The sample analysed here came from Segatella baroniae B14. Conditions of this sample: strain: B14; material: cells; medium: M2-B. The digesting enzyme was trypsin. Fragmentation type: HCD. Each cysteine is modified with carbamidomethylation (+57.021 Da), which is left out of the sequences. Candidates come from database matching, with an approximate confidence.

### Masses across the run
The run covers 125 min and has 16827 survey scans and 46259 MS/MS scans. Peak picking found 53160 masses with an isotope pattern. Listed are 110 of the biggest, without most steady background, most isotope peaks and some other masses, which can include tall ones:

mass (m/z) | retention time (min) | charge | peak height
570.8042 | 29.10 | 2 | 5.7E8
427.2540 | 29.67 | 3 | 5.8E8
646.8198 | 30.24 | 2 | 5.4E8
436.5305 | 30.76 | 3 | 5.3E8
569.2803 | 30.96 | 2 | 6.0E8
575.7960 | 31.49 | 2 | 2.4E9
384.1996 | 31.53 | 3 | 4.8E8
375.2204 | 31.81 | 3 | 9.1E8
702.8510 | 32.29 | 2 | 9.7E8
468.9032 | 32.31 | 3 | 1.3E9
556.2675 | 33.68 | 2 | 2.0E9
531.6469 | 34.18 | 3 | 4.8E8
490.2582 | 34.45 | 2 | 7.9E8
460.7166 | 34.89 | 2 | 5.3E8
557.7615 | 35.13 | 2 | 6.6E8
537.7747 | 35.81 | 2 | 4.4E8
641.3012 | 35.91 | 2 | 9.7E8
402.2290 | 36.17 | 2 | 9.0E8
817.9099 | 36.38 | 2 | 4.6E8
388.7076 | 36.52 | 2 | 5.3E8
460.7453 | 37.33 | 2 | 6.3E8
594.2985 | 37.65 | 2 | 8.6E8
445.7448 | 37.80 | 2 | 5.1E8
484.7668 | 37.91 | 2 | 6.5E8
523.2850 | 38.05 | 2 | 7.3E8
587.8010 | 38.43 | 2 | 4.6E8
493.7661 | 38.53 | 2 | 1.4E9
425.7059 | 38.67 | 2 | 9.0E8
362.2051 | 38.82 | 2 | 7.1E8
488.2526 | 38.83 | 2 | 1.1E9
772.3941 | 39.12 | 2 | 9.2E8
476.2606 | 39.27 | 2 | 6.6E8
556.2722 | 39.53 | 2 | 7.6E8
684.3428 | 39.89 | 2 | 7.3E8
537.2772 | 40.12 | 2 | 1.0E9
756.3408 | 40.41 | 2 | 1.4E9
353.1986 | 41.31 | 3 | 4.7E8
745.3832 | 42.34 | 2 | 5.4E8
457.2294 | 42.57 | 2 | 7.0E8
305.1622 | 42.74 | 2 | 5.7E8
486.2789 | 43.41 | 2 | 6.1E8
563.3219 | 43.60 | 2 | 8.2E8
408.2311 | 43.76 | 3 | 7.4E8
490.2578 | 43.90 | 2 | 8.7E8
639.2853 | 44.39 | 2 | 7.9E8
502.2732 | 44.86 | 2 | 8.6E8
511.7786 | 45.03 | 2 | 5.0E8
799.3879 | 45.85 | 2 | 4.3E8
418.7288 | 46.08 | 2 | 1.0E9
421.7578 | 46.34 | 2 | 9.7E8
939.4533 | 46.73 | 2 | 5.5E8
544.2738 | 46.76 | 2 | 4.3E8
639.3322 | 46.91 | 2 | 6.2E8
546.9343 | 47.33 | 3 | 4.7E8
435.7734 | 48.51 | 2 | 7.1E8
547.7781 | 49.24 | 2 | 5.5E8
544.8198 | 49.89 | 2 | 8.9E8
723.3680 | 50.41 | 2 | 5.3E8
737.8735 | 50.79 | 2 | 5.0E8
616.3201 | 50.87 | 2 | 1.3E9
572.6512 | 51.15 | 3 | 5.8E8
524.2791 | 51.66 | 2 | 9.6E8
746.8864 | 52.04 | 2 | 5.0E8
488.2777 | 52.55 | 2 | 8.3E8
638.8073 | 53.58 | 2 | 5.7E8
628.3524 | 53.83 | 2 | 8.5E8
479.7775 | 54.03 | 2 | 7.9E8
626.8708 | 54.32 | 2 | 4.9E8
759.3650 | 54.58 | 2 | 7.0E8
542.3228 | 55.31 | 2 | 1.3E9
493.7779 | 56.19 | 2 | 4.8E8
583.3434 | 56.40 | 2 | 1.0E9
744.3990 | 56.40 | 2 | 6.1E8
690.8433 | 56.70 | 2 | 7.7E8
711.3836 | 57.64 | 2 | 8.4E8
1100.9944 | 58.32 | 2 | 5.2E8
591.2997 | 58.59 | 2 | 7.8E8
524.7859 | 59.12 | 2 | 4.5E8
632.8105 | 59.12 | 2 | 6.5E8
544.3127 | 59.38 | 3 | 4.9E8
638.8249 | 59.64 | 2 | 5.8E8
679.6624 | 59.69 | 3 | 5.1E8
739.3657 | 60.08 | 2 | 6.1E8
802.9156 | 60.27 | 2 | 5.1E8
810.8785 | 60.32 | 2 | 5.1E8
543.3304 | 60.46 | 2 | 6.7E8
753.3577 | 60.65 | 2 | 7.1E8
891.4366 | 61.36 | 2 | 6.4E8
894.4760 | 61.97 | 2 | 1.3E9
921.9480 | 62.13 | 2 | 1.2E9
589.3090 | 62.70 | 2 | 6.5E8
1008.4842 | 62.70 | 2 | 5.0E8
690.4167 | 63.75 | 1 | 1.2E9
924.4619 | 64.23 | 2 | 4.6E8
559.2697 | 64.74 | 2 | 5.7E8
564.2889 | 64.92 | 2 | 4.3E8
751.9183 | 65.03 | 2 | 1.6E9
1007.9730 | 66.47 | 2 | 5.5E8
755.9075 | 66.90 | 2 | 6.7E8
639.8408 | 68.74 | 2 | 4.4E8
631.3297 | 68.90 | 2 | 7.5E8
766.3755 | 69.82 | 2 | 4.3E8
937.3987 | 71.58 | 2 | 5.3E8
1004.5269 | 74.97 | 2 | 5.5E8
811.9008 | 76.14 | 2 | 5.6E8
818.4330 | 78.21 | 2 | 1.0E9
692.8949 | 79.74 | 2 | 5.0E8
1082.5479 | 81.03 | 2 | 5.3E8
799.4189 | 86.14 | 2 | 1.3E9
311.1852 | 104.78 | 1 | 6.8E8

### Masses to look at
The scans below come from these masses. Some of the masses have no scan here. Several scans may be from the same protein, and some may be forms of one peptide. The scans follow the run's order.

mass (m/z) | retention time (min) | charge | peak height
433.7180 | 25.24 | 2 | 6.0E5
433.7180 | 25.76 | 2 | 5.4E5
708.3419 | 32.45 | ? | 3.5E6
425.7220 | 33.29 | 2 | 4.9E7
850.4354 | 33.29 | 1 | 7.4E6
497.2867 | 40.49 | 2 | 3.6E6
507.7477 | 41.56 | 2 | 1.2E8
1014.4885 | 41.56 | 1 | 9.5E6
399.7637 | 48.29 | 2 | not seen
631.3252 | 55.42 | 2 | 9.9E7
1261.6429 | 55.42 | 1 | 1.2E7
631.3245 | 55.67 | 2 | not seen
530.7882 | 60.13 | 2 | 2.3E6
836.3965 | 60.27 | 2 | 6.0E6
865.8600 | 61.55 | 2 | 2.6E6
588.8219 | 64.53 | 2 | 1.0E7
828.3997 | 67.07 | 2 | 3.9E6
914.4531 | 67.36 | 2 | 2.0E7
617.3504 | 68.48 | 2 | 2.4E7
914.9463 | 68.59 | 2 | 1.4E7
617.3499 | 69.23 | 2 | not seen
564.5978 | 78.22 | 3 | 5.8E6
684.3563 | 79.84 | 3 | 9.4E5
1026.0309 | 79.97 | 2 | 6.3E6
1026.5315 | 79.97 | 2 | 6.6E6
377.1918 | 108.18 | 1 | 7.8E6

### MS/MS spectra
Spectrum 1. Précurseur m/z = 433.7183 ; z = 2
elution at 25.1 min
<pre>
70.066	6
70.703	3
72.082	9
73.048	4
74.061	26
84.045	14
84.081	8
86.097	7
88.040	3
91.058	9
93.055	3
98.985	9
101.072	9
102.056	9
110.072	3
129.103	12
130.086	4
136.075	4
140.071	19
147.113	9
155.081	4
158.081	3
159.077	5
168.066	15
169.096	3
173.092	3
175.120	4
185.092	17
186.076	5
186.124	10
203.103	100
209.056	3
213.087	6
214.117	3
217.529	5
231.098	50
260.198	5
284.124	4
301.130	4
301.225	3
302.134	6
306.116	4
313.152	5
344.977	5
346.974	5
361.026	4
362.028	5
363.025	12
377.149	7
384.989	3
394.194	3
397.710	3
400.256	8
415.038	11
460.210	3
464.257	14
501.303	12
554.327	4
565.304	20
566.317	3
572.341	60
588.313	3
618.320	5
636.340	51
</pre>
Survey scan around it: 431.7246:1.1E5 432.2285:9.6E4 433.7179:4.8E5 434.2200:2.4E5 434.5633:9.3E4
Peptide candidates:
1. TEATGM[+15.9949]IK, probability 99%
Explained peaks:
147.113	y1+ +K
260.198	y2+ +I
464.257	y4+ +GM[+15.9949]
565.304	y5+ +T
636.340	y6+ +A
231.098	b2+ +TE
302.134	b3+ +A
460.210	b5+ +TG
129.103	y1-H2O+
130.086	y1-NH3+
400.256	y4-CH4SO+
501.303	y5-CH4SO+
572.341	y6-CH4SO+
618.320	y6-H2O+
213.087	b2-H2O+
284.124	b3-H2O+
74.061	a1+
203.103	a2+
155.081	int. AT-H2O
159.077	int. TG
173.092	int. AT
377.149	int. ATGM[+15.9949]
84.045	Imm-E-H2O
84.081	Imm-K-NH3
86.097	Imm-L/I
102.056	Imm-E

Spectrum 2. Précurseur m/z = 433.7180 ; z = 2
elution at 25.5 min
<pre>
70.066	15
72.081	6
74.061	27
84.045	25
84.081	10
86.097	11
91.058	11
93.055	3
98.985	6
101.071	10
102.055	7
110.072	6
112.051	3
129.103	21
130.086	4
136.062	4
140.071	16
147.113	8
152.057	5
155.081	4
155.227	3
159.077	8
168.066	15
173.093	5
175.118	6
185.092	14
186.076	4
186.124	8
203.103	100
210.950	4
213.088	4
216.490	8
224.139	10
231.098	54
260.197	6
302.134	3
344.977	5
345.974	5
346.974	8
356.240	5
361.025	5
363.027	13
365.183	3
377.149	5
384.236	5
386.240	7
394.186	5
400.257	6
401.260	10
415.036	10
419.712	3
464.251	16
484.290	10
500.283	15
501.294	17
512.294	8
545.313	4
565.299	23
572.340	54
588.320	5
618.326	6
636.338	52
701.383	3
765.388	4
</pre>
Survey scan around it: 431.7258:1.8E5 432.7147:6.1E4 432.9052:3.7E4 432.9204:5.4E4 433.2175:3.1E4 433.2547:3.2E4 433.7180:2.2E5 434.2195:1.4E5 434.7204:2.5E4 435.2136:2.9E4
Same precursor as scan 1 and at about the same time. The peaks in common include that scan's b2+, b3+, y1+, y2+, y4+, y5+ and y6+.
Peptide candidates:
1. TEATGM[+15.9949]IK, probability 99%
Explained peaks:
147.113	y1+ +K
260.197	y2+ +I
464.251	y4+ +GM[+15.9949]
565.299	y5+ +T
636.338	y6+ +A
765.388	y7+ +E
231.098	b2+ +TE
302.134	b3+ +A
129.103	y1-H2O+
130.086	y1-NH3+
400.257	y4-CH4SO+
572.340	y6-CH4SO+
618.326	y6-H2O+
701.383	y7-CH4SO+
213.088	b2-H2O+
74.061	a1+
203.103	a2+
155.081	int. AT-H2O
159.077	int. TG
173.093	int. AT
377.149	int. ATGM[+15.9949]
84.045	Imm-E-H2O
84.081	Imm-K-NH3
86.097	Imm-L/I
102.055	Imm-E

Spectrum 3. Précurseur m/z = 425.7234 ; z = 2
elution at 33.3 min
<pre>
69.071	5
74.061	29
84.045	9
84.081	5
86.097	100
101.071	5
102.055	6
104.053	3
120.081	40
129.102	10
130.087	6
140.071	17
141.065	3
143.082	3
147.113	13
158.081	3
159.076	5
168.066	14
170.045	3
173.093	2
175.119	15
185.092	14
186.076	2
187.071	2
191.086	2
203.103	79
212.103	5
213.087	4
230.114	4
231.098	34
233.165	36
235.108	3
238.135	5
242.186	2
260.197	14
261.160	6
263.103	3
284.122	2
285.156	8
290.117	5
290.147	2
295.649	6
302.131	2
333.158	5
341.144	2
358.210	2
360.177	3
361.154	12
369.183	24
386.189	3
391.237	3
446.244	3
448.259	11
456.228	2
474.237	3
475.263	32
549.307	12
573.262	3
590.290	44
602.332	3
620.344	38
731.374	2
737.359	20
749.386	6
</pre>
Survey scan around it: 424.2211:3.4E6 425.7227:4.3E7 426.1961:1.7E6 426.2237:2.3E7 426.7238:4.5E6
Compared with scan 2, the neutral mass is about 15.99 Da lighter. The peaks in common include scan 2's b2+, y1+ and y2+. Moved by the same mass: that scan's y4+ to 448.259, y5+ to 549.307, y6+ to 620.344, y7+ to 749.386.
Peptide candidates:
1. TEATGMIK, probability 90%
Explained peaks:
147.113	y1+ +K
260.197	y2+ +I
391.237	y3+ +M
448.259	y4+ +G
549.307	y5+ +T
620.344	y6+ +A
749.386	y7+ +E
231.098	b2+ +TE
129.102	y1-H2O+
130.087	y1-NH3+
242.186	y2-H2O+
602.332	y6-H2O+
731.374	y7-H2O+
213.087	b2-H2O+
284.122	b3-H2O+
74.061	a1+
203.103	a2+
141.065	int. TG-H2O
159.076	int. TG
173.093	int. AT
212.103	int. ATG-H2O
230.114	int. ATG
290.117	int. TGM
361.154	int. ATGM
84.045	Imm-E-H2O
84.081	Imm-K-NH3
86.097	Imm-L/I
102.055	Imm-E
104.053	Imm-M

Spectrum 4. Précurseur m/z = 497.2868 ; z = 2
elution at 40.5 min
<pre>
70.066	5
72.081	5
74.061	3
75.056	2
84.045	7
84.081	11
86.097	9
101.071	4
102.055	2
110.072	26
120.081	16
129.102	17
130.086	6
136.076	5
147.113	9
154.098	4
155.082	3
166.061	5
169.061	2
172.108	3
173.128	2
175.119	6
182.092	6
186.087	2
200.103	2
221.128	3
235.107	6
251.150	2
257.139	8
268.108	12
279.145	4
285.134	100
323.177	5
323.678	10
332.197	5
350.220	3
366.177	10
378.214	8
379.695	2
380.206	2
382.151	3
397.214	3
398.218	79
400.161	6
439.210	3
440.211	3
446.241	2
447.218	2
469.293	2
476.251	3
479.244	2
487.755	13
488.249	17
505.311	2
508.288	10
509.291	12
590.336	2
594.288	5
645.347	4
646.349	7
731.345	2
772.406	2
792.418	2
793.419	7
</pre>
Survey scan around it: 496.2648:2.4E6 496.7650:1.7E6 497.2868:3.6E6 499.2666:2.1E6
Peptide candidates: unidentified

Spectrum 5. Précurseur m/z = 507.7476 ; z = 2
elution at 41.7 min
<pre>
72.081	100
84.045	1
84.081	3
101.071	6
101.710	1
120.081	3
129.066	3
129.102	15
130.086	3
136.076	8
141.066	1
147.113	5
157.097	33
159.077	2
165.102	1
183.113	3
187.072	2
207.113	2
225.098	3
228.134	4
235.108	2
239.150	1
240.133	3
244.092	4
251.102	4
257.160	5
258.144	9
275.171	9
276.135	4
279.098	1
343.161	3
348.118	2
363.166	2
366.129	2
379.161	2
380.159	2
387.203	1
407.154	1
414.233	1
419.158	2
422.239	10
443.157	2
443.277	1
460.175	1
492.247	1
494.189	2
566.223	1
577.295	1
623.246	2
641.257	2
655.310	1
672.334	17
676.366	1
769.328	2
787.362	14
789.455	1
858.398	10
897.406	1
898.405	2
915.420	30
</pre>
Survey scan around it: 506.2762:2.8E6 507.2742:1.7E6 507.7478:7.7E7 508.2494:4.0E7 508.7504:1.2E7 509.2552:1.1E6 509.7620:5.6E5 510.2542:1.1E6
Peptide candidates:
1. VGADYSFQK, probability 99%
Explained peaks:
147.113	y1+ +K
275.171	y2+ +Q
422.239	y3+ +F
672.334	y5+ +YS
787.362	y6+ +D
858.398	y7+ +A
915.420	y8+ +G
157.097	b2+ +VG
228.134	b3+ +A
343.161	b4+ +D
130.086	y1-NH3+
257.160	y2-H2O+
258.144	y2-NH3+
492.247	y4-NH3+
655.310	y5-NH3+
897.406	y8-H2O+
129.102	a2+
129.066	int. GA
159.077	int. AD-CO
187.072	int. AD
207.113	int. SF-CO
235.108	int. SF
244.092	int. GAD
251.102	int. YS
276.135	int. FQ
279.098	int. DY
348.118	int. DYS-H2O
363.166	int. SFQ
366.129	int. DYS
407.154	int. GADY
72.081	Imm-V
84.045	Imm-Q-NH3
84.081	Imm-K-NH3
101.071	Imm-Q
120.081	Imm-F
136.076	Imm-Y

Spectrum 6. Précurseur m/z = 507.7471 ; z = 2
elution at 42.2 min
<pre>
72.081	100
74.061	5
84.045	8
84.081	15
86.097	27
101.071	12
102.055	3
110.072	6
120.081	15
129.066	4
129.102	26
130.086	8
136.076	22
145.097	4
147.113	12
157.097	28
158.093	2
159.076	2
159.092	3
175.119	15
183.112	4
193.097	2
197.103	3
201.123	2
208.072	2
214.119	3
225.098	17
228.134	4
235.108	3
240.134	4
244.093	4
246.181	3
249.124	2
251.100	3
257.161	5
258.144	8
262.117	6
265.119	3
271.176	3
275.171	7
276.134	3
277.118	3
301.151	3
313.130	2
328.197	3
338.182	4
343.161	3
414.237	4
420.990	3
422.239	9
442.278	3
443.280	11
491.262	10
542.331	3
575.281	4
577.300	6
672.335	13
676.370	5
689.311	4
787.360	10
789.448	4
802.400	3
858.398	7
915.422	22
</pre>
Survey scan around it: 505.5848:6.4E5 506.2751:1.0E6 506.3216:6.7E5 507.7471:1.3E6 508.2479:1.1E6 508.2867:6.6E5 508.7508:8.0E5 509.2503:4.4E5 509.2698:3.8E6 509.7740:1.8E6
The same precursor as scan 5. Shared peaks include that scan's b4+, y1+, y2+, y3+, y5+, y6+, y7+ and y8+.
Peptide candidates:
1. VGADYSFQK, probability 99%
Explained peaks:
147.113	y1+ +K
275.171	y2+ +Q
422.239	y3+ +F
672.335	y5+ +YS
787.360	y6+ +D
858.398	y7+ +A
915.422	y8+ +G
157.097	b2+ +VG
228.134	b3+ +A
343.161	b4+ +D
130.086	y1-NH3+
257.161	y2-H2O+
258.144	y2-NH3+
491.262	y4-H2O+
129.102	a2+
129.066	int. GA
235.108	int. SF
244.093	int. GAD
251.100	int. YS
276.134	int. FQ
72.081	Imm-V
84.045	Imm-Q-NH3
84.081	Imm-K-NH3
101.071	Imm-Q
120.081	Imm-F
136.076	Imm-Y

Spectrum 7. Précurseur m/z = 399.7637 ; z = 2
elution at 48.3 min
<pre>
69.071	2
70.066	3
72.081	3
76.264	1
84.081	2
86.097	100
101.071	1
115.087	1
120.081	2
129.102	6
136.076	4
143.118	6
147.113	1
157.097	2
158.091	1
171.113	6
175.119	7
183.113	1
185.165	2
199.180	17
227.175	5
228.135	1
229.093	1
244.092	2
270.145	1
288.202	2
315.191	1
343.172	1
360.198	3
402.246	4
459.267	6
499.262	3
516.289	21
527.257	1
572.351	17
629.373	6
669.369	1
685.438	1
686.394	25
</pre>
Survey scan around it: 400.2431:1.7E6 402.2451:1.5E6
Peptide candidates:
1. LILVQGR, probability 99%
Explained peaks:
175.119	y1+ +R
360.198	y3+ +QG
459.267	y4+ +V
572.351	y5+ +L
685.438	y6+ +I
227.175	b2+ +LI
158.091	y1-NH3+
343.172	y3-NH3+
199.180	a2+
228.135	int. VQ
72.081	Imm-V
86.097	Imm-L/I
101.071	Imm-Q
Further peaks fit a co-eluting peptide: LGINNLR (2+), giving b2+ 171.113, y2+ 288.202, y3+ 402.246, y4+ 516.289, y5+ 629.373, y6+ 686.394

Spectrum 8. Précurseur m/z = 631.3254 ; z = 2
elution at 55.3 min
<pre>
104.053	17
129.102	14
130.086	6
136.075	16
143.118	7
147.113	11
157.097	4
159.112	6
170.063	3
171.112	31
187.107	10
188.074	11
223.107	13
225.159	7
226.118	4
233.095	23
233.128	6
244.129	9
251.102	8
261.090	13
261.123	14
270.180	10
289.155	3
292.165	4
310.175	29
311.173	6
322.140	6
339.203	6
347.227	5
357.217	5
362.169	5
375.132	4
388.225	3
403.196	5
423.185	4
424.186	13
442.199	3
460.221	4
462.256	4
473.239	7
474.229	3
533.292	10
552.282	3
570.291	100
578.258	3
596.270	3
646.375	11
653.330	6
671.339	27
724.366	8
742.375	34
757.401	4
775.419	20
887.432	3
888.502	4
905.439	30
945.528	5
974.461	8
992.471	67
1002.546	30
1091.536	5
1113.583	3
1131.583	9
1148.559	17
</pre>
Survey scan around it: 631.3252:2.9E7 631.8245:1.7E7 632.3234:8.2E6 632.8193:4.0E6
Peptide candidates:
1. LGVSYATPYYK, probability 99%
Explained peaks:
147.113	y1+ +K
310.175	y2+ +Y
473.239	y3+ +Y
570.291	y4+ +P
671.339	y5+ +T
742.375	y6+ +A
905.439	y7+ +Y
992.471	y8+ +S
1091.536	y9+ +V
1148.559	y10+ +G
171.112	b2+ +LG
270.180	b3+ +V
129.102	y1-H2O+
130.086	y1-NH3+
292.165	y2-H2O+
552.282	y4-H2O+
653.330	y5-H2O+
724.366	y6-H2O+
887.432	y7-H2O+
974.461	y8-H2O+
339.203	b4-H2O+
143.118	a2+
157.097	int. GV
159.112	int. VS-CO
187.107	int. VS
223.107	int. SY-CO
226.118	int. GVS-H2O
233.128	int. PY-CO
244.129	int. GVS
251.102	int. SY
261.123	int. PY
322.140	int. SYA
362.169	int. TPY
423.185	int. SYAT
424.186	int. PYY
136.075	Imm-Y
Further peaks fit a co-eluting peptide: MEGGIEIADTVK (2+), giving b2+ 261.090, y3+ 347.227, b4+ 375.132, y4+ 462.256, y5+ 533.292, y6+ 646.375, y7+ 775.419, y8+ 888.502, y9+ 945.528, y10+ 1002.546, y11+ 1131.583

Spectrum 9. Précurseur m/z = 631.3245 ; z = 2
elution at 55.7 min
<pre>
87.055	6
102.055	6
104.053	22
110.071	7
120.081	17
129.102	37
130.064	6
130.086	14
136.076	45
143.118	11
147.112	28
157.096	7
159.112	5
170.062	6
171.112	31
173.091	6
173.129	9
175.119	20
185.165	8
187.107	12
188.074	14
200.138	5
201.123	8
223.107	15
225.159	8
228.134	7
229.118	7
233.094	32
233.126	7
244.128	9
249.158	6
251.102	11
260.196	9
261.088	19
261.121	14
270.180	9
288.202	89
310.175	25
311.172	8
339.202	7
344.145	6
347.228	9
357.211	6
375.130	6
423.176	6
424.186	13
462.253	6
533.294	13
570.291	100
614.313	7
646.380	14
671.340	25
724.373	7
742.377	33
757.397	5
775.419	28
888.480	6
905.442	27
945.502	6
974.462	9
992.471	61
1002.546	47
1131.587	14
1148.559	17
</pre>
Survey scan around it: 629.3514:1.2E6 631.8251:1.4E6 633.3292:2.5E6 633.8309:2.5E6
The same precursor as scan 8 and at about the same time. The peaks in common include scan 8's y1+, y2+, y4+, y5+, y6+, y7+, y8+ and y10+.
Peptide candidates:
1. LGVSYATPYYK, probability 99%
Explained peaks:
147.112	y1+ +K
310.175	y2+ +Y
570.291	y4+ +PY
671.340	y5+ +T
742.377	y6+ +A
905.442	y7+ +Y
992.471	y8+ +S
1148.559	y10+ +GV
171.112	b2+ +LG
270.180	b3+ +V
357.211	b4+ +S
129.102	y1-H2O+
130.086	y1-NH3+
974.462	y8-H2O+
339.202	b4-H2O+
143.118	a2+
157.096	int. GV
159.112	int. VS-CO
173.091	int. AT
187.107	int. VS
223.107	int. SY-CO
233.094	int. SY-H2O
233.126	int. PY-CO
244.128	int. GVS
251.102	int. SY
261.121	int. PY
424.186	int. PYY
136.076	Imm-Y
Further peaks fit a co-eluting peptide: MEGGIEIADTVK (2+), giving b2+ 261.088, y3+ 347.228, b4+ 375.130, y4+ 462.253, y5+ 533.294, y6+ 646.380, y7+ 775.419, y10+ 1002.546, y11+ 1131.587

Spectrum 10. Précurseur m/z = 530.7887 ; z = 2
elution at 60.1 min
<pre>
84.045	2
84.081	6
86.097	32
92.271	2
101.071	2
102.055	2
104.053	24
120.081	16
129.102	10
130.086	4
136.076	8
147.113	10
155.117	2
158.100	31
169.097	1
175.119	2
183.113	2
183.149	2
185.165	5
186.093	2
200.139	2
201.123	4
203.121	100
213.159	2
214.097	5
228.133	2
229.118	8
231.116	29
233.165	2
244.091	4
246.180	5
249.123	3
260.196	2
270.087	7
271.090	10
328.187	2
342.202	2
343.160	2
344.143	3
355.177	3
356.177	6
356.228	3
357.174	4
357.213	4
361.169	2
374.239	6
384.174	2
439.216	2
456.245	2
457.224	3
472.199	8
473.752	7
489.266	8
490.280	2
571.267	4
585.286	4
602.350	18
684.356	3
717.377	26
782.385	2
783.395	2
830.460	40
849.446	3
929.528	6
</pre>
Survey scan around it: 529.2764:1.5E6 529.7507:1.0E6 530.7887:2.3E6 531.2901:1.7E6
Peptide candidates:
1. MVIDLDQVK, probability 99%
Explained peaks:
147.113	y1+ +K
246.180	y2+ +V
374.239	y3+ +Q
489.266	y4+ +D
602.350	y5+ +L
717.377	y6+ +D
830.460	y7+ +I
929.528	y8+ +V
231.116	b2+ +MV
129.102	y1-H2O+
130.086	y1-NH3+
356.228	y3-H2O+
357.213	y3-NH3+
203.121	a2+
185.165	int. VI-CO
200.139	int. QV-CO
201.123	int. ID-CO
213.159	int. VI
228.133	int. QV
229.118	int. ID
244.091	int. DQ
328.187	int. VID
342.202	int. IDL
343.160	int. DQV
344.143	int. DLD
357.174	int. LDQ
456.245	int. LDQV
472.199	int. DLDQ
84.045	Imm-Q-NH3
84.081	Imm-K-NH3
86.097	Imm-L/I
101.071	Imm-Q
104.053	Imm-M

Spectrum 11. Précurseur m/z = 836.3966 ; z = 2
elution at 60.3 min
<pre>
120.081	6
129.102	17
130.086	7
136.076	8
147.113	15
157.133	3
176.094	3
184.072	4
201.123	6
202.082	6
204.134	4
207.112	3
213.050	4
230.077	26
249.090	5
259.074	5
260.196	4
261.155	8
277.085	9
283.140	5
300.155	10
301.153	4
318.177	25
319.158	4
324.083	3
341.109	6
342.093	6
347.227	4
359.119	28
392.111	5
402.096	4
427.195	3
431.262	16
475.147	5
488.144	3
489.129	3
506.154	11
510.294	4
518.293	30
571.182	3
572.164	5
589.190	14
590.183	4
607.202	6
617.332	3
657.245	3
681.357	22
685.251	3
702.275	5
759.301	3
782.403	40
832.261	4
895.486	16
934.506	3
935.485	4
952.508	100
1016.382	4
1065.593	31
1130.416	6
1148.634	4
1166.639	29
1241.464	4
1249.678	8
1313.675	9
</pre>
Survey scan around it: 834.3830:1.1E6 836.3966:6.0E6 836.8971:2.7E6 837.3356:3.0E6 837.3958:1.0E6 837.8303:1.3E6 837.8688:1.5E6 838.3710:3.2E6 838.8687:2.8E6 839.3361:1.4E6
Peptide candidates:
1. NDEM[+15.9949]TLGLTYSLGNK, probability 99%
Explained peaks:
147.113	y1+ +K
261.155	y2+ +N
318.177	y3+ +G
431.262	y4+ +L
518.293	y5+ +S
681.357	y6+ +Y
782.403	y7+ +T
895.486	y8+ +L
952.508	y9+ +G
1065.593	y10+ +L
1166.639	y11+ +T
1313.675	y12+ +M[+15.9949]
230.077	b2+ +ND
359.119	b3+ +E
506.154	b4+ +M[+15.9949]
607.202	b5+ +T
129.102	y1-H2O+
130.086	y1-NH3+
301.153	y3-NH3+
934.506	y9-H2O+
935.485	y9-NH3+
1148.634	y11-H2O+
1249.678	y12-CH4SO+
213.050	b2-NH3+
341.109	b3-H2O+
342.093	b3-NH3+
488.144	b4-H2O+
489.129	b4-NH3+
589.190	b5-H2O+
702.275	b6-H2O+
759.301	b7-H2O+
202.082	a2+
201.123	int. SL
249.090	int. M[+15.9949]T
259.074	int. EM[+15.9949]-H2O
277.085	int. EM[+15.9949]
392.111	int. DEM[+15.9949]
136.076	Imm-Y

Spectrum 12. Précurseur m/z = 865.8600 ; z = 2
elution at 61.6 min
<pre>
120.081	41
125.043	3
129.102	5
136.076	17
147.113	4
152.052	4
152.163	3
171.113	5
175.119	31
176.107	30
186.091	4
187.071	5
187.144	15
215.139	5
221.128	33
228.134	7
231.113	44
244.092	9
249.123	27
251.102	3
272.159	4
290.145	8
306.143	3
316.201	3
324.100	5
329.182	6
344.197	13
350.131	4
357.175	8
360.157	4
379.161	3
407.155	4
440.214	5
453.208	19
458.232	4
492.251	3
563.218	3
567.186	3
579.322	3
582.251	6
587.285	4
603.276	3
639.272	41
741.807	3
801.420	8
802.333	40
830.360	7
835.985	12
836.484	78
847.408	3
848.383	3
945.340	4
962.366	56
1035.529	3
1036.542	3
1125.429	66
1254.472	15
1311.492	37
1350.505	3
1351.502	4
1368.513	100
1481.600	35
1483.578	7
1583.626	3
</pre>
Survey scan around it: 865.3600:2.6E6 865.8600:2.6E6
Peptide candidates:
1. FTLGGEYCYGEYDR selected as M+1, probability 99%
Explained peaks:
175.119	y1+ +R
290.145	y2+ +D
453.208	y3+ +Y
582.251	y4+ +E
639.272	y5+ +G
802.333	y6+ +Y
962.366	y7+ +C
1125.429	y8+ +Y
563.218	y8++
1254.472	y9+ +E
1311.492	y10+ +G
1368.513	y11+ +G
1481.600	y12+ +L
249.123	b2+ +FT
945.340	y7-NH3+
1350.505	y11-H2O+
231.113	b2-H2O+
344.197	b3-H2O+
587.285	b6-H2O+
221.128	a2+
171.113	int. LG
187.071	int. GE
187.144	int. TL-CO
215.139	int. TL
228.134	int. LGG
244.092	int. GGE
272.159	int. TLG
324.100	int. YC
329.182	int. TLGG
350.131	int. GEY
357.175	int. LGGE
407.155	int. GGEY
120.081	Imm-F
136.076	Imm-Y
1351.502	y11-H2O+ isotope

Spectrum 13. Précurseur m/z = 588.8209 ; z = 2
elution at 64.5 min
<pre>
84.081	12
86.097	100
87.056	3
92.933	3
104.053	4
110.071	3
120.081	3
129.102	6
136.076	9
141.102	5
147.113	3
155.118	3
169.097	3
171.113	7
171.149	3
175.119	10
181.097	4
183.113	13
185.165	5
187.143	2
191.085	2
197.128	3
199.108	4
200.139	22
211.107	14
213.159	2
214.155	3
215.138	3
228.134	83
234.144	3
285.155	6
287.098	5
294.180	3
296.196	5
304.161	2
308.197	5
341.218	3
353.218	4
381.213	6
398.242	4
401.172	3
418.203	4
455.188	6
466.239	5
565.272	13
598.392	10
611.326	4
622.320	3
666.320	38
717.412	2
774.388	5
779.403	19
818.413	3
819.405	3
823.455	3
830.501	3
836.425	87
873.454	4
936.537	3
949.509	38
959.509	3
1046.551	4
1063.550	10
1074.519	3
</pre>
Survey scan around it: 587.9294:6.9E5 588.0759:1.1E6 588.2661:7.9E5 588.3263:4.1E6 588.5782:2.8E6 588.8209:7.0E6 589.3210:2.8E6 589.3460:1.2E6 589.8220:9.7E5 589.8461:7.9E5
Peptide candidates:
1. INIGLTFNER, probability 99%
Explained peaks:
175.119	y1+ +R
304.161	y2+ +E
418.203	y3+ +N
565.272	y4+ +F
666.320	y5+ +T
779.403	y6+ +L
836.425	y7+ +G
949.509	y8+ +I
1063.550	y9+ +N
228.134	b2+ +IN
341.218	b3+ +I
398.242	b4+ +G
818.413	y7-H2O+
819.405	y7-NH3+
211.107	b2-NH3+
381.213	b4-NH3+
200.139	a2+
171.113	int. IG
187.143	int. LT-CO
197.128	int. LT-H2O
215.138	int. LT
285.155	int. NIG
86.097	Imm-L/I
87.056	Imm-N
120.081	Imm-F

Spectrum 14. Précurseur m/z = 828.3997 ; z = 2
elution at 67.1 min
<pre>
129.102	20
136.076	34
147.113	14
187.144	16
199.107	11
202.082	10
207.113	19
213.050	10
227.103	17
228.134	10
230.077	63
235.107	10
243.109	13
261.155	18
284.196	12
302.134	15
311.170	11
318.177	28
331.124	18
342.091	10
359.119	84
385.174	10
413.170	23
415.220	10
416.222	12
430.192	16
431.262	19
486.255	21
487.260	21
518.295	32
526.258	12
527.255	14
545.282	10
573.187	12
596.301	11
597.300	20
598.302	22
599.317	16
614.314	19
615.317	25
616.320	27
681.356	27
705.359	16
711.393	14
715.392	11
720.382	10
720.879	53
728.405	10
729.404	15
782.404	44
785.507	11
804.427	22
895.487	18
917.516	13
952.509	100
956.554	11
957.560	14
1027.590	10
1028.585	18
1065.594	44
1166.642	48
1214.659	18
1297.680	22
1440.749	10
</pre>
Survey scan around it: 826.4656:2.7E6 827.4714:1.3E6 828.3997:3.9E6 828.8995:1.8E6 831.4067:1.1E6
Compared with scan 11, the neutral mass is about 15.99 Da lighter. Shared peaks include scan 11's y4+, y5+, y6+, y7+, y8+, y9+, y10+ and y11+. Shifted by that mass: that scan's y12+ to 1297.680.
Peptide candidates:
1. NDEMTLGLTYSLGNK, probability 99%
Explained peaks:
147.113	y1+ +K
261.155	y2+ +N
318.177	y3+ +G
431.262	y4+ +L
518.295	y5+ +S
681.356	y6+ +Y
782.404	y7+ +T
895.487	y8+ +L
952.509	y9+ +G
1065.594	y10+ +L
1166.642	y11+ +T
1297.680	y12+ +M
230.077	b2+ +ND
359.119	b3+ +E
129.102	y1-H2O+
705.359	y13-NH3++
213.050	b2-NH3+
342.091	b3-NH3+
202.082	a2+
331.124	a3+
284.196	int. LGL
136.076	Imm-Y

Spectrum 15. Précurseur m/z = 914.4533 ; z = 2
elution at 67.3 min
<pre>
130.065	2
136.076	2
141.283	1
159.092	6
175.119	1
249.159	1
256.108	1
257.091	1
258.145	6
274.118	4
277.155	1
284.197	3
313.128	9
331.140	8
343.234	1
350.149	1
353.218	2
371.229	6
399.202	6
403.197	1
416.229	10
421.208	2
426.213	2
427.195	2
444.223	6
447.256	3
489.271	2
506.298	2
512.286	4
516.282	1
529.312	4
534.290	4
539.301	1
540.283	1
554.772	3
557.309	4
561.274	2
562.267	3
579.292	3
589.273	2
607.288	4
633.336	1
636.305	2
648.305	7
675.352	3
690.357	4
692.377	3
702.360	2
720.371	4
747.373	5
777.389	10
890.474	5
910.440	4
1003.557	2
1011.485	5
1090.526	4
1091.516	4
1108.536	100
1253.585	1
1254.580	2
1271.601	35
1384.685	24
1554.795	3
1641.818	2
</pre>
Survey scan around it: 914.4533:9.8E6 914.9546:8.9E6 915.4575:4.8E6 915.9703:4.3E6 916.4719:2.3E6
Peptide candidates:
1. WSGILYPTYVSSNGQR, probability 99%
Explained peaks:
175.119	y1+ +R
561.274	y5+
648.305	y6+ +S
747.373	y7+ +V
910.440	y8+ +Y
1011.485	y9+ +T
1108.536	y10+ +P
554.772	y10++
1271.601	y11+ +Y
636.305	y11++
1384.685	y12+ +L
1554.795	y14+ +GI
1641.818	y15+ +S
274.118	b2+ +WS
331.140	b3+ +G
444.223	b4+ +I
557.309	b5+ +L
720.371	b6+ +Y
1090.526	y10-H2O+
1091.516	y10-NH3+
1253.585	y11-H2O+
1254.580	y11-NH3+
256.108	b2-H2O+
313.128	b3-H2O+
426.213	b4-H2O+
539.301	b5-H2O+
702.360	b6-H2O+
416.229	a4+
529.312	a5+
692.377	a6+
249.159	int. LY-CO
258.145	int. SGI
277.155	int. LY
284.197	int. GIL
371.229	int. SGIL
447.256	int. GILY
136.076	Imm-Y
159.092	Imm-W

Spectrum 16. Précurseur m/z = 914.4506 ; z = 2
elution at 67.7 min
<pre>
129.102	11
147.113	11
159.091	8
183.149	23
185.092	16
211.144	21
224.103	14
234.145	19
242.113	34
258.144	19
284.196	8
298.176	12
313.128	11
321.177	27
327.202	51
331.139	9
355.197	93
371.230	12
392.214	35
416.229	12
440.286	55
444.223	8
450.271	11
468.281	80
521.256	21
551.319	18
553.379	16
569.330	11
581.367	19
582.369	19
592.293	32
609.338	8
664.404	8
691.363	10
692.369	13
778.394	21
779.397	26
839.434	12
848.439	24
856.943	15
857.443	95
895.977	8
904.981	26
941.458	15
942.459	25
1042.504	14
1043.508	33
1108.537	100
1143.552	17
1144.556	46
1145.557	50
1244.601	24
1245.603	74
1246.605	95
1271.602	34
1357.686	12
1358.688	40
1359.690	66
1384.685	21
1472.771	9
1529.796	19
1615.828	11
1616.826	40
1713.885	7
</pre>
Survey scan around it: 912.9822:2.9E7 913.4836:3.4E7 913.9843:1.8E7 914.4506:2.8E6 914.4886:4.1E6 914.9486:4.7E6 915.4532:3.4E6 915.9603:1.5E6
The same precursor as scan 15 and at about the same time. Recurring here: that scan's b3+, b4+, y10+, y11+ and y12+.
Peptide candidates:
1. WSGILYPTYVSSNGQR, probability 90%
Explained peaks:
1108.537	y10+
1271.602	y11+ +Y
1384.685	y12+ +L
331.139	b3+ +WSG
444.223	b4+ +I
313.128	b3-H2O+
416.229	a4+
159.091	Imm-W

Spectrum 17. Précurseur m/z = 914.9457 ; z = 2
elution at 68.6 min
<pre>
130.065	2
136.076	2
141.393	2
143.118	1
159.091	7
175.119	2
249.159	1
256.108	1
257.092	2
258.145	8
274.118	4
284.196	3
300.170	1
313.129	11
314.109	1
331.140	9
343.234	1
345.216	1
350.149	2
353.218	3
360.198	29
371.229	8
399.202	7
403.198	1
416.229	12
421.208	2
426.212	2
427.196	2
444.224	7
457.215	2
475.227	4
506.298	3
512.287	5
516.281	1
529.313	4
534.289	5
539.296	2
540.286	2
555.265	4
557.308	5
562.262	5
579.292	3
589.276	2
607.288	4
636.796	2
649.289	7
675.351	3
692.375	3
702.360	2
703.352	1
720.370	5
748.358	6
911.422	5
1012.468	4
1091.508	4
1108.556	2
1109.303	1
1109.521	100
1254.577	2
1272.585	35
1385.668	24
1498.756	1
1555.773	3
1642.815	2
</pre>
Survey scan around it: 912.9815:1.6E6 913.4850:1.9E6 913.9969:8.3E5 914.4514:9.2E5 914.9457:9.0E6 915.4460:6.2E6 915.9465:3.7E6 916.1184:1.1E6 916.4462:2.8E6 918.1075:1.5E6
Compared with scan 15, the neutral mass is about 0.98 Da heavier. Shared peaks include scan 15's b2+, b3+, b4+, b5+, b6+ and y1+. Shifted by that mass: scan 15's y5+ to 562.262, y6+ to 649.289, y7+ to 748.358, y8+ to 911.422, y9+ to 1012.468.
Peptide candidates:
1. WSGILYPTYVSSN[+0.9840]GQR, probability 99%
Explained peaks:
175.119	y1+ +R
360.198	y3+ +GQ
475.227	y4+ +N[+0.9840]
562.262	y5+ +S
649.289	y6+ +S
748.358	y7+ +V
911.422	y8+ +Y
1012.468	y9+ +T
1109.521	y10+ +P
555.265	y10++
1272.585	y11+ +Y
636.796	y11++
1385.668	y12+ +L
1498.756	y13+ +I
1555.773	y14+ +G
1642.815	y15+ +S
274.118	b2+ +WS
331.140	b3+ +G
444.224	b4+ +I
557.308	b5+ +L
720.370	b6+ +Y
457.215	y4-H2O+
1091.508	y10-H2O+
1254.577	y11-H2O+
256.108	b2-H2O+
313.129	b3-H2O+
426.212	b4-H2O+
539.296	b5-H2O+
702.360	b6-H2O+
416.229	a4+
529.313	a5+
692.375	a6+
258.145	int. SGI
284.196	int. GIL
371.229	int. SGIL
136.076	Imm-Y
159.091	Imm-W

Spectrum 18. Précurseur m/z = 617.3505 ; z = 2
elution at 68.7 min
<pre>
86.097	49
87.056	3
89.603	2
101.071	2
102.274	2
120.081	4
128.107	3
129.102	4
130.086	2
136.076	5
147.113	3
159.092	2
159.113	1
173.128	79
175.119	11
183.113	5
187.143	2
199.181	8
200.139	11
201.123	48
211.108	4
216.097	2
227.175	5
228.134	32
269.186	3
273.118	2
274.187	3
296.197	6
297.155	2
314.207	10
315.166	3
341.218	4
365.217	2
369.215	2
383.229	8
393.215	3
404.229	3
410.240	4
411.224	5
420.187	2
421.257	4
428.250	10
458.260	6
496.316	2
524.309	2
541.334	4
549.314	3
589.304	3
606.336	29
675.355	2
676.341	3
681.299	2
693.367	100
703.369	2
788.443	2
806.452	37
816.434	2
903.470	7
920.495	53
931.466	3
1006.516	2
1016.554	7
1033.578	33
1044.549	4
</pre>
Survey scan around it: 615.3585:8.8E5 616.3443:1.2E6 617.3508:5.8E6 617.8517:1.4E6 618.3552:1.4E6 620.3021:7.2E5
Peptide candidates:
1. SILNISGQFVR, probability 99%
Explained peaks:
175.119	y1+ +R
274.187	y2+ +V
421.257	y3+ +F
549.314	y4+ +Q
606.336	y5+ +G
693.367	y6+ +S
806.452	y7+ +I
920.495	y8+ +N
1033.578	y9+ +L
201.123	b2+ +SI
314.207	b3+ +L
428.250	b4+ +N
541.334	b5+ +I
404.229	y3-NH3+
589.304	y5-NH3+
675.355	y6-H2O+
676.341	y6-NH3+
788.443	y7-H2O+
903.470	y8-NH3+
1016.554	y9-NH3+
183.113	b2-H2O+
296.197	b3-H2O+
410.240	b4-H2O+
411.224	b4-NH3+
524.309	b5-NH3+
173.128	a2+
199.181	int. IL-CO
200.139	int. LN-CO
227.175	int. IL
228.134	int. LN
273.118	int. SGQ
297.155	int. NIS-H2O
315.166	int. NIS
341.218	int. ILN
420.187	int. SGQF
86.097	Imm-L/I
87.056	Imm-N
101.071	Imm-Q
120.081	Imm-F

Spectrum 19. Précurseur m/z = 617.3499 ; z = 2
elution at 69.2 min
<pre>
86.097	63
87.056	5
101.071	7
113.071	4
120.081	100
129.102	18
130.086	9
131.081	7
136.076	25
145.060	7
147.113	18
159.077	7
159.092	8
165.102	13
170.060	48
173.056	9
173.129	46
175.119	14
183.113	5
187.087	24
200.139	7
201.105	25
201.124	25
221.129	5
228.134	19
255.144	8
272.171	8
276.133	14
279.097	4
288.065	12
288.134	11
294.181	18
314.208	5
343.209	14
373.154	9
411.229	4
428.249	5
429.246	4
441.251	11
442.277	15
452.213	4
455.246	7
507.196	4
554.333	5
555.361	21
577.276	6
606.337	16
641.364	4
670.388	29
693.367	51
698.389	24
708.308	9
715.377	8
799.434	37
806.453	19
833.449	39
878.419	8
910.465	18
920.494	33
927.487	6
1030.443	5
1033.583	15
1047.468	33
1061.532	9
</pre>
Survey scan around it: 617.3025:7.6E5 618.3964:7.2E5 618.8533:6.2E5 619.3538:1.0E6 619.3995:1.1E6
The same precursor as scan 18. Recurring here: that scan's b3+, b4+, y1+, y5+, y6+, y7+, y8+ and y9+.
Peptide candidates:
1. SILNISGQFVR, probability 99%
Explained peaks:
175.119	y1+ +R
606.337	y5+
693.367	y6+ +S
806.453	y7+ +I
920.494	y8+ +N
1033.583	y9+ +L
201.124	b2+ +SI
314.208	b3+ +L
428.249	b4+ +N
183.113	b2-H2O+
411.229	b4-NH3+
173.129	a2+
86.097	Imm-L/I
87.056	Imm-N
101.071	Imm-Q
120.081	Imm-F
Further peaks fit a co-eluting peptide: GTFQTGSLFFK (2+), giving y1+ 147.113, b2+ 159.077, y2+ 294.181, y3+ 441.251, y4+ 554.333, y5+ 641.364, y6+ 698.389, y7+ 799.434

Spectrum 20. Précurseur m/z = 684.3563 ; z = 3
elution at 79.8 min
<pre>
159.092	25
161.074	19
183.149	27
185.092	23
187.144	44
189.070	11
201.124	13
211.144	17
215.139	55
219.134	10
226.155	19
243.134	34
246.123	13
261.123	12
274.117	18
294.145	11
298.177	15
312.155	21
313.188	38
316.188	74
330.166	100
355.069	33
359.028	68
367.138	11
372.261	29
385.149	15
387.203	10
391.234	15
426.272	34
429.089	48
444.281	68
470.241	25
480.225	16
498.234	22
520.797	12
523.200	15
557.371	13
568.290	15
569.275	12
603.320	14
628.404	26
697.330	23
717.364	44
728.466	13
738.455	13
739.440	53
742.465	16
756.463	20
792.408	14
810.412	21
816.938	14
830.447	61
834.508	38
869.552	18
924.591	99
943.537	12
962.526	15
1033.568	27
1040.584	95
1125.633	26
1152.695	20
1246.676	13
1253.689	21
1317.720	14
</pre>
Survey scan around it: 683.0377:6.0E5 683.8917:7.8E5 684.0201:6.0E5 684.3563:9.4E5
Peptide candidates:
1. EYSVSAGFGIPIINSINNR, probability 90%
Explained peaks:
603.320	y5+
717.364	y6+ +N
830.447	y7+ +I
943.537	y8+ +I
1040.584	y9+ +P
520.797	y9++
Further peaks fit a co-eluting peptide: GMLDPAFANVAFNLTDPKK (3+), giving b2+ 189.070, y3+ 372.261, y8+ 962.526, y9+ 1033.568, y11+ 1246.676, y12+ 1317.720

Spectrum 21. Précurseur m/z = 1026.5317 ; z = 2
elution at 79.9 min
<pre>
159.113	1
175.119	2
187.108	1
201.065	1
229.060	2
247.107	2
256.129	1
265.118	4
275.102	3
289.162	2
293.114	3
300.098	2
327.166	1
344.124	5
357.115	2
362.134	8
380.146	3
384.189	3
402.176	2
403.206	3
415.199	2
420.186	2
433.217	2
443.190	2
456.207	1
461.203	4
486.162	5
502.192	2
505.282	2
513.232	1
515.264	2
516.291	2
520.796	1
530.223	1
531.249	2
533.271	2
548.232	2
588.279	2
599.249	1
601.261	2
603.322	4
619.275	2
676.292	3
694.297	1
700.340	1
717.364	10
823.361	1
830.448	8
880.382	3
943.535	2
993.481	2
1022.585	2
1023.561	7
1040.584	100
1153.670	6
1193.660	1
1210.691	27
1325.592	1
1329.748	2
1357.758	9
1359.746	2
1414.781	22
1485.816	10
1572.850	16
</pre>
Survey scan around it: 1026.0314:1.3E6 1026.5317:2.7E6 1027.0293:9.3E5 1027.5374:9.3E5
Peptide candidates:
1. EYSVSAGFGIPIINSINNR selected as M+1, probability 99%
Explained peaks:
175.119	y1+ +R
289.162	y2+ +N
403.206	y3+ +N
516.291	y4+ +I
603.322	y5+ +S
717.364	y6+ +N
830.448	y7+ +I
943.535	y8+ +I
1040.584	y9+ +P
520.796	y9++
1153.670	y10+ +I
1210.691	y11+ +G
1357.758	y12+ +F
1414.781	y13+ +G
1485.816	y14+ +A
1572.850	y15+ +S
293.114	b2+ +EY
380.146	b3+ +S
700.340	y6-NH3+
1023.561	y9-NH3+
1193.660	y11-NH3+
275.102	b2-H2O+
362.134	b3-H2O+
461.203	b4-H2O+
548.232	b5-H2O+
619.275	b6-H2O+
676.292	b7-H2O+
823.361	b8-H2O+
880.382	b9-H2O+
265.118	a2+
159.113	int. SV-CO
187.108	int. SV

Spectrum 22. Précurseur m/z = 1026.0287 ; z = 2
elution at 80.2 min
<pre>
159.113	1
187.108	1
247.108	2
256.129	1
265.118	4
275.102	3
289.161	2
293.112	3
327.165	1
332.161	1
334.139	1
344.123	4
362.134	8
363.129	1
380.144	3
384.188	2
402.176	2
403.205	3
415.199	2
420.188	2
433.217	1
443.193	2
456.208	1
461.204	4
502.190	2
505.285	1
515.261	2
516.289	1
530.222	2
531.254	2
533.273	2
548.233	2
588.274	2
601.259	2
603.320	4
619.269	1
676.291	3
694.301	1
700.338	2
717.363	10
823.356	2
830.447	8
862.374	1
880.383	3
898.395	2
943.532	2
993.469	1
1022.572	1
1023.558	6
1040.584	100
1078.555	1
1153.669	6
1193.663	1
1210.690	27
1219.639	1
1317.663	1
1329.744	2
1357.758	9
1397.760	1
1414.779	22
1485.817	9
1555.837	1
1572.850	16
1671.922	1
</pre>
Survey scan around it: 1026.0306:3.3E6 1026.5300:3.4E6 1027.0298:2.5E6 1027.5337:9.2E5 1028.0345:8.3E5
Same neutral mass as scan 20, at another charge and at about the same time. The peaks in common include that scan's y5+, y6+, y7+, y8+ and y9+.
Peptide candidates:
1. EYSVSAGFGIPIINSINNR, probability 99%
Explained peaks:
289.161	y2+ +NR
403.205	y3+ +N
516.289	y4+ +I
603.320	y5+ +S
717.363	y6+ +N
830.447	y7+ +I
943.532	y8+ +I
1040.584	y9+ +P
1153.669	y10+ +I
1210.690	y11+ +G
1357.758	y12+ +F
1414.779	y13+ +G
1485.817	y14+ +A
1572.850	y15+ +S
1671.922	y16+ +V
293.112	b2+ +EY
380.144	b3+ +S
694.301	b7+
898.395	b9+ +FG
700.338	y6-NH3+
1022.572	y9-H2O+
1023.558	y9-NH3+
1193.663	y11-NH3+
1397.760	y13-NH3+
275.102	b2-H2O+
362.134	b3-H2O+
461.204	b4-H2O+
548.233	b5-H2O+
619.269	b6-H2O+
676.291	b7-H2O+
823.356	b8-H2O+
880.383	b9-H2O+
993.469	b10-H2O+
265.118	a2+
159.113	int. SV-CO
187.108	int. SV

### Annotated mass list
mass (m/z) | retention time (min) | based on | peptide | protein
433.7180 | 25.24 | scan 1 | TEATGM[+15.9949]IK | Uncharacterized protein (D8DZW6)
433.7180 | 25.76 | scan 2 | TEATGM[+15.9949]IK | Uncharacterized protein (D8DZW6)
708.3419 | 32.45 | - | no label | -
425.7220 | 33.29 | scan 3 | TEATGMIK | Uncharacterized protein (D8DZW6)
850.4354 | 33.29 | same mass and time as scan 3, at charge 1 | TEATGMIK | Uncharacterized protein (D8DZW6)
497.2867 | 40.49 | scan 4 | no label | -
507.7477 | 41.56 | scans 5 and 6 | VGADYSFQK | Uncharacterized protein (D8DZW6)
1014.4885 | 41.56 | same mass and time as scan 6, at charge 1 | VGADYSFQK | Uncharacterized protein (D8DZW6)
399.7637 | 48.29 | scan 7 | LILVQGR | Uncharacterized protein (D8DUR6)
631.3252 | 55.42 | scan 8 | LGVSYATPYYK | Uncharacterized protein (D8DZW6)
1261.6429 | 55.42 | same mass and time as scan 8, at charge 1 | LGVSYATPYYK | Uncharacterized protein (D8DZW6)
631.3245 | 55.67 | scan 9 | LGVSYATPYYK | Uncharacterized protein (D8DZW6)
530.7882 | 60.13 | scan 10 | MVIDLDQVK | Uncharacterized protein (D8DUR6)
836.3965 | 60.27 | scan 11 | NDEM[+15.9949]TLGLTYSLGNK | Uncharacterized protein (D8DZW6)
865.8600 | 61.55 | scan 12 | FTLGGEYCYGEYDR selected as M+1 | Uncharacterized protein (D8DZW6)
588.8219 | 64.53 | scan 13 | INIGLTFNER | Uncharacterized protein (D8DZW6)
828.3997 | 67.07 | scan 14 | NDEMTLGLTYSLGNK | Uncharacterized protein (D8DZW6)
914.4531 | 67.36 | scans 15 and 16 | WSGILYPTYVSSNGQR | Uncharacterized protein (D8DZW6)
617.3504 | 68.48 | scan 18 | SILNISGQFVR | Uncharacterized protein (D8DZW6)
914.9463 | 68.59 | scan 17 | WSGILYPTYVSSN[+0.9840]GQR | Uncharacterized protein (D8DZW6)
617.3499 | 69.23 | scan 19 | SILNISGQFVR | Uncharacterized protein (D8DZW6)
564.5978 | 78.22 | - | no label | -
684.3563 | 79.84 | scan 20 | EYSVSAGFGIPIINSINNR | Uncharacterized protein (D8DZW6)
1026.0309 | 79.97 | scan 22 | EYSVSAGFGIPIINSINNR | Uncharacterized protein (D8DZW6)
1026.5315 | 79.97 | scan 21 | EYSVSAGFGIPIINSINNR selected as M+1 | Uncharacterized protein (D8DZW6)
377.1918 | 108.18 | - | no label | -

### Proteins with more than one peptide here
- Scans 1, 2, 3, 5, 6, 8, 9, 11, 12, 13, 14, 15, 16, 17, 18, 19, 20, 21 and 22: 9 peptides of Uncharacterized protein (PBR_0173, D8DZW6, Segatella baroniae). These scans cover residues 231-245, 295-319, 334-347, 357-367, 376-413 and 419-428 of its 436 residues.
- Scans 7 and 10: 2 peptides of Uncharacterized protein (PBR_1817, D8DUR6, Segatella baroniae). These scans cover residues 108-116 and 203-209 of its 277 residues.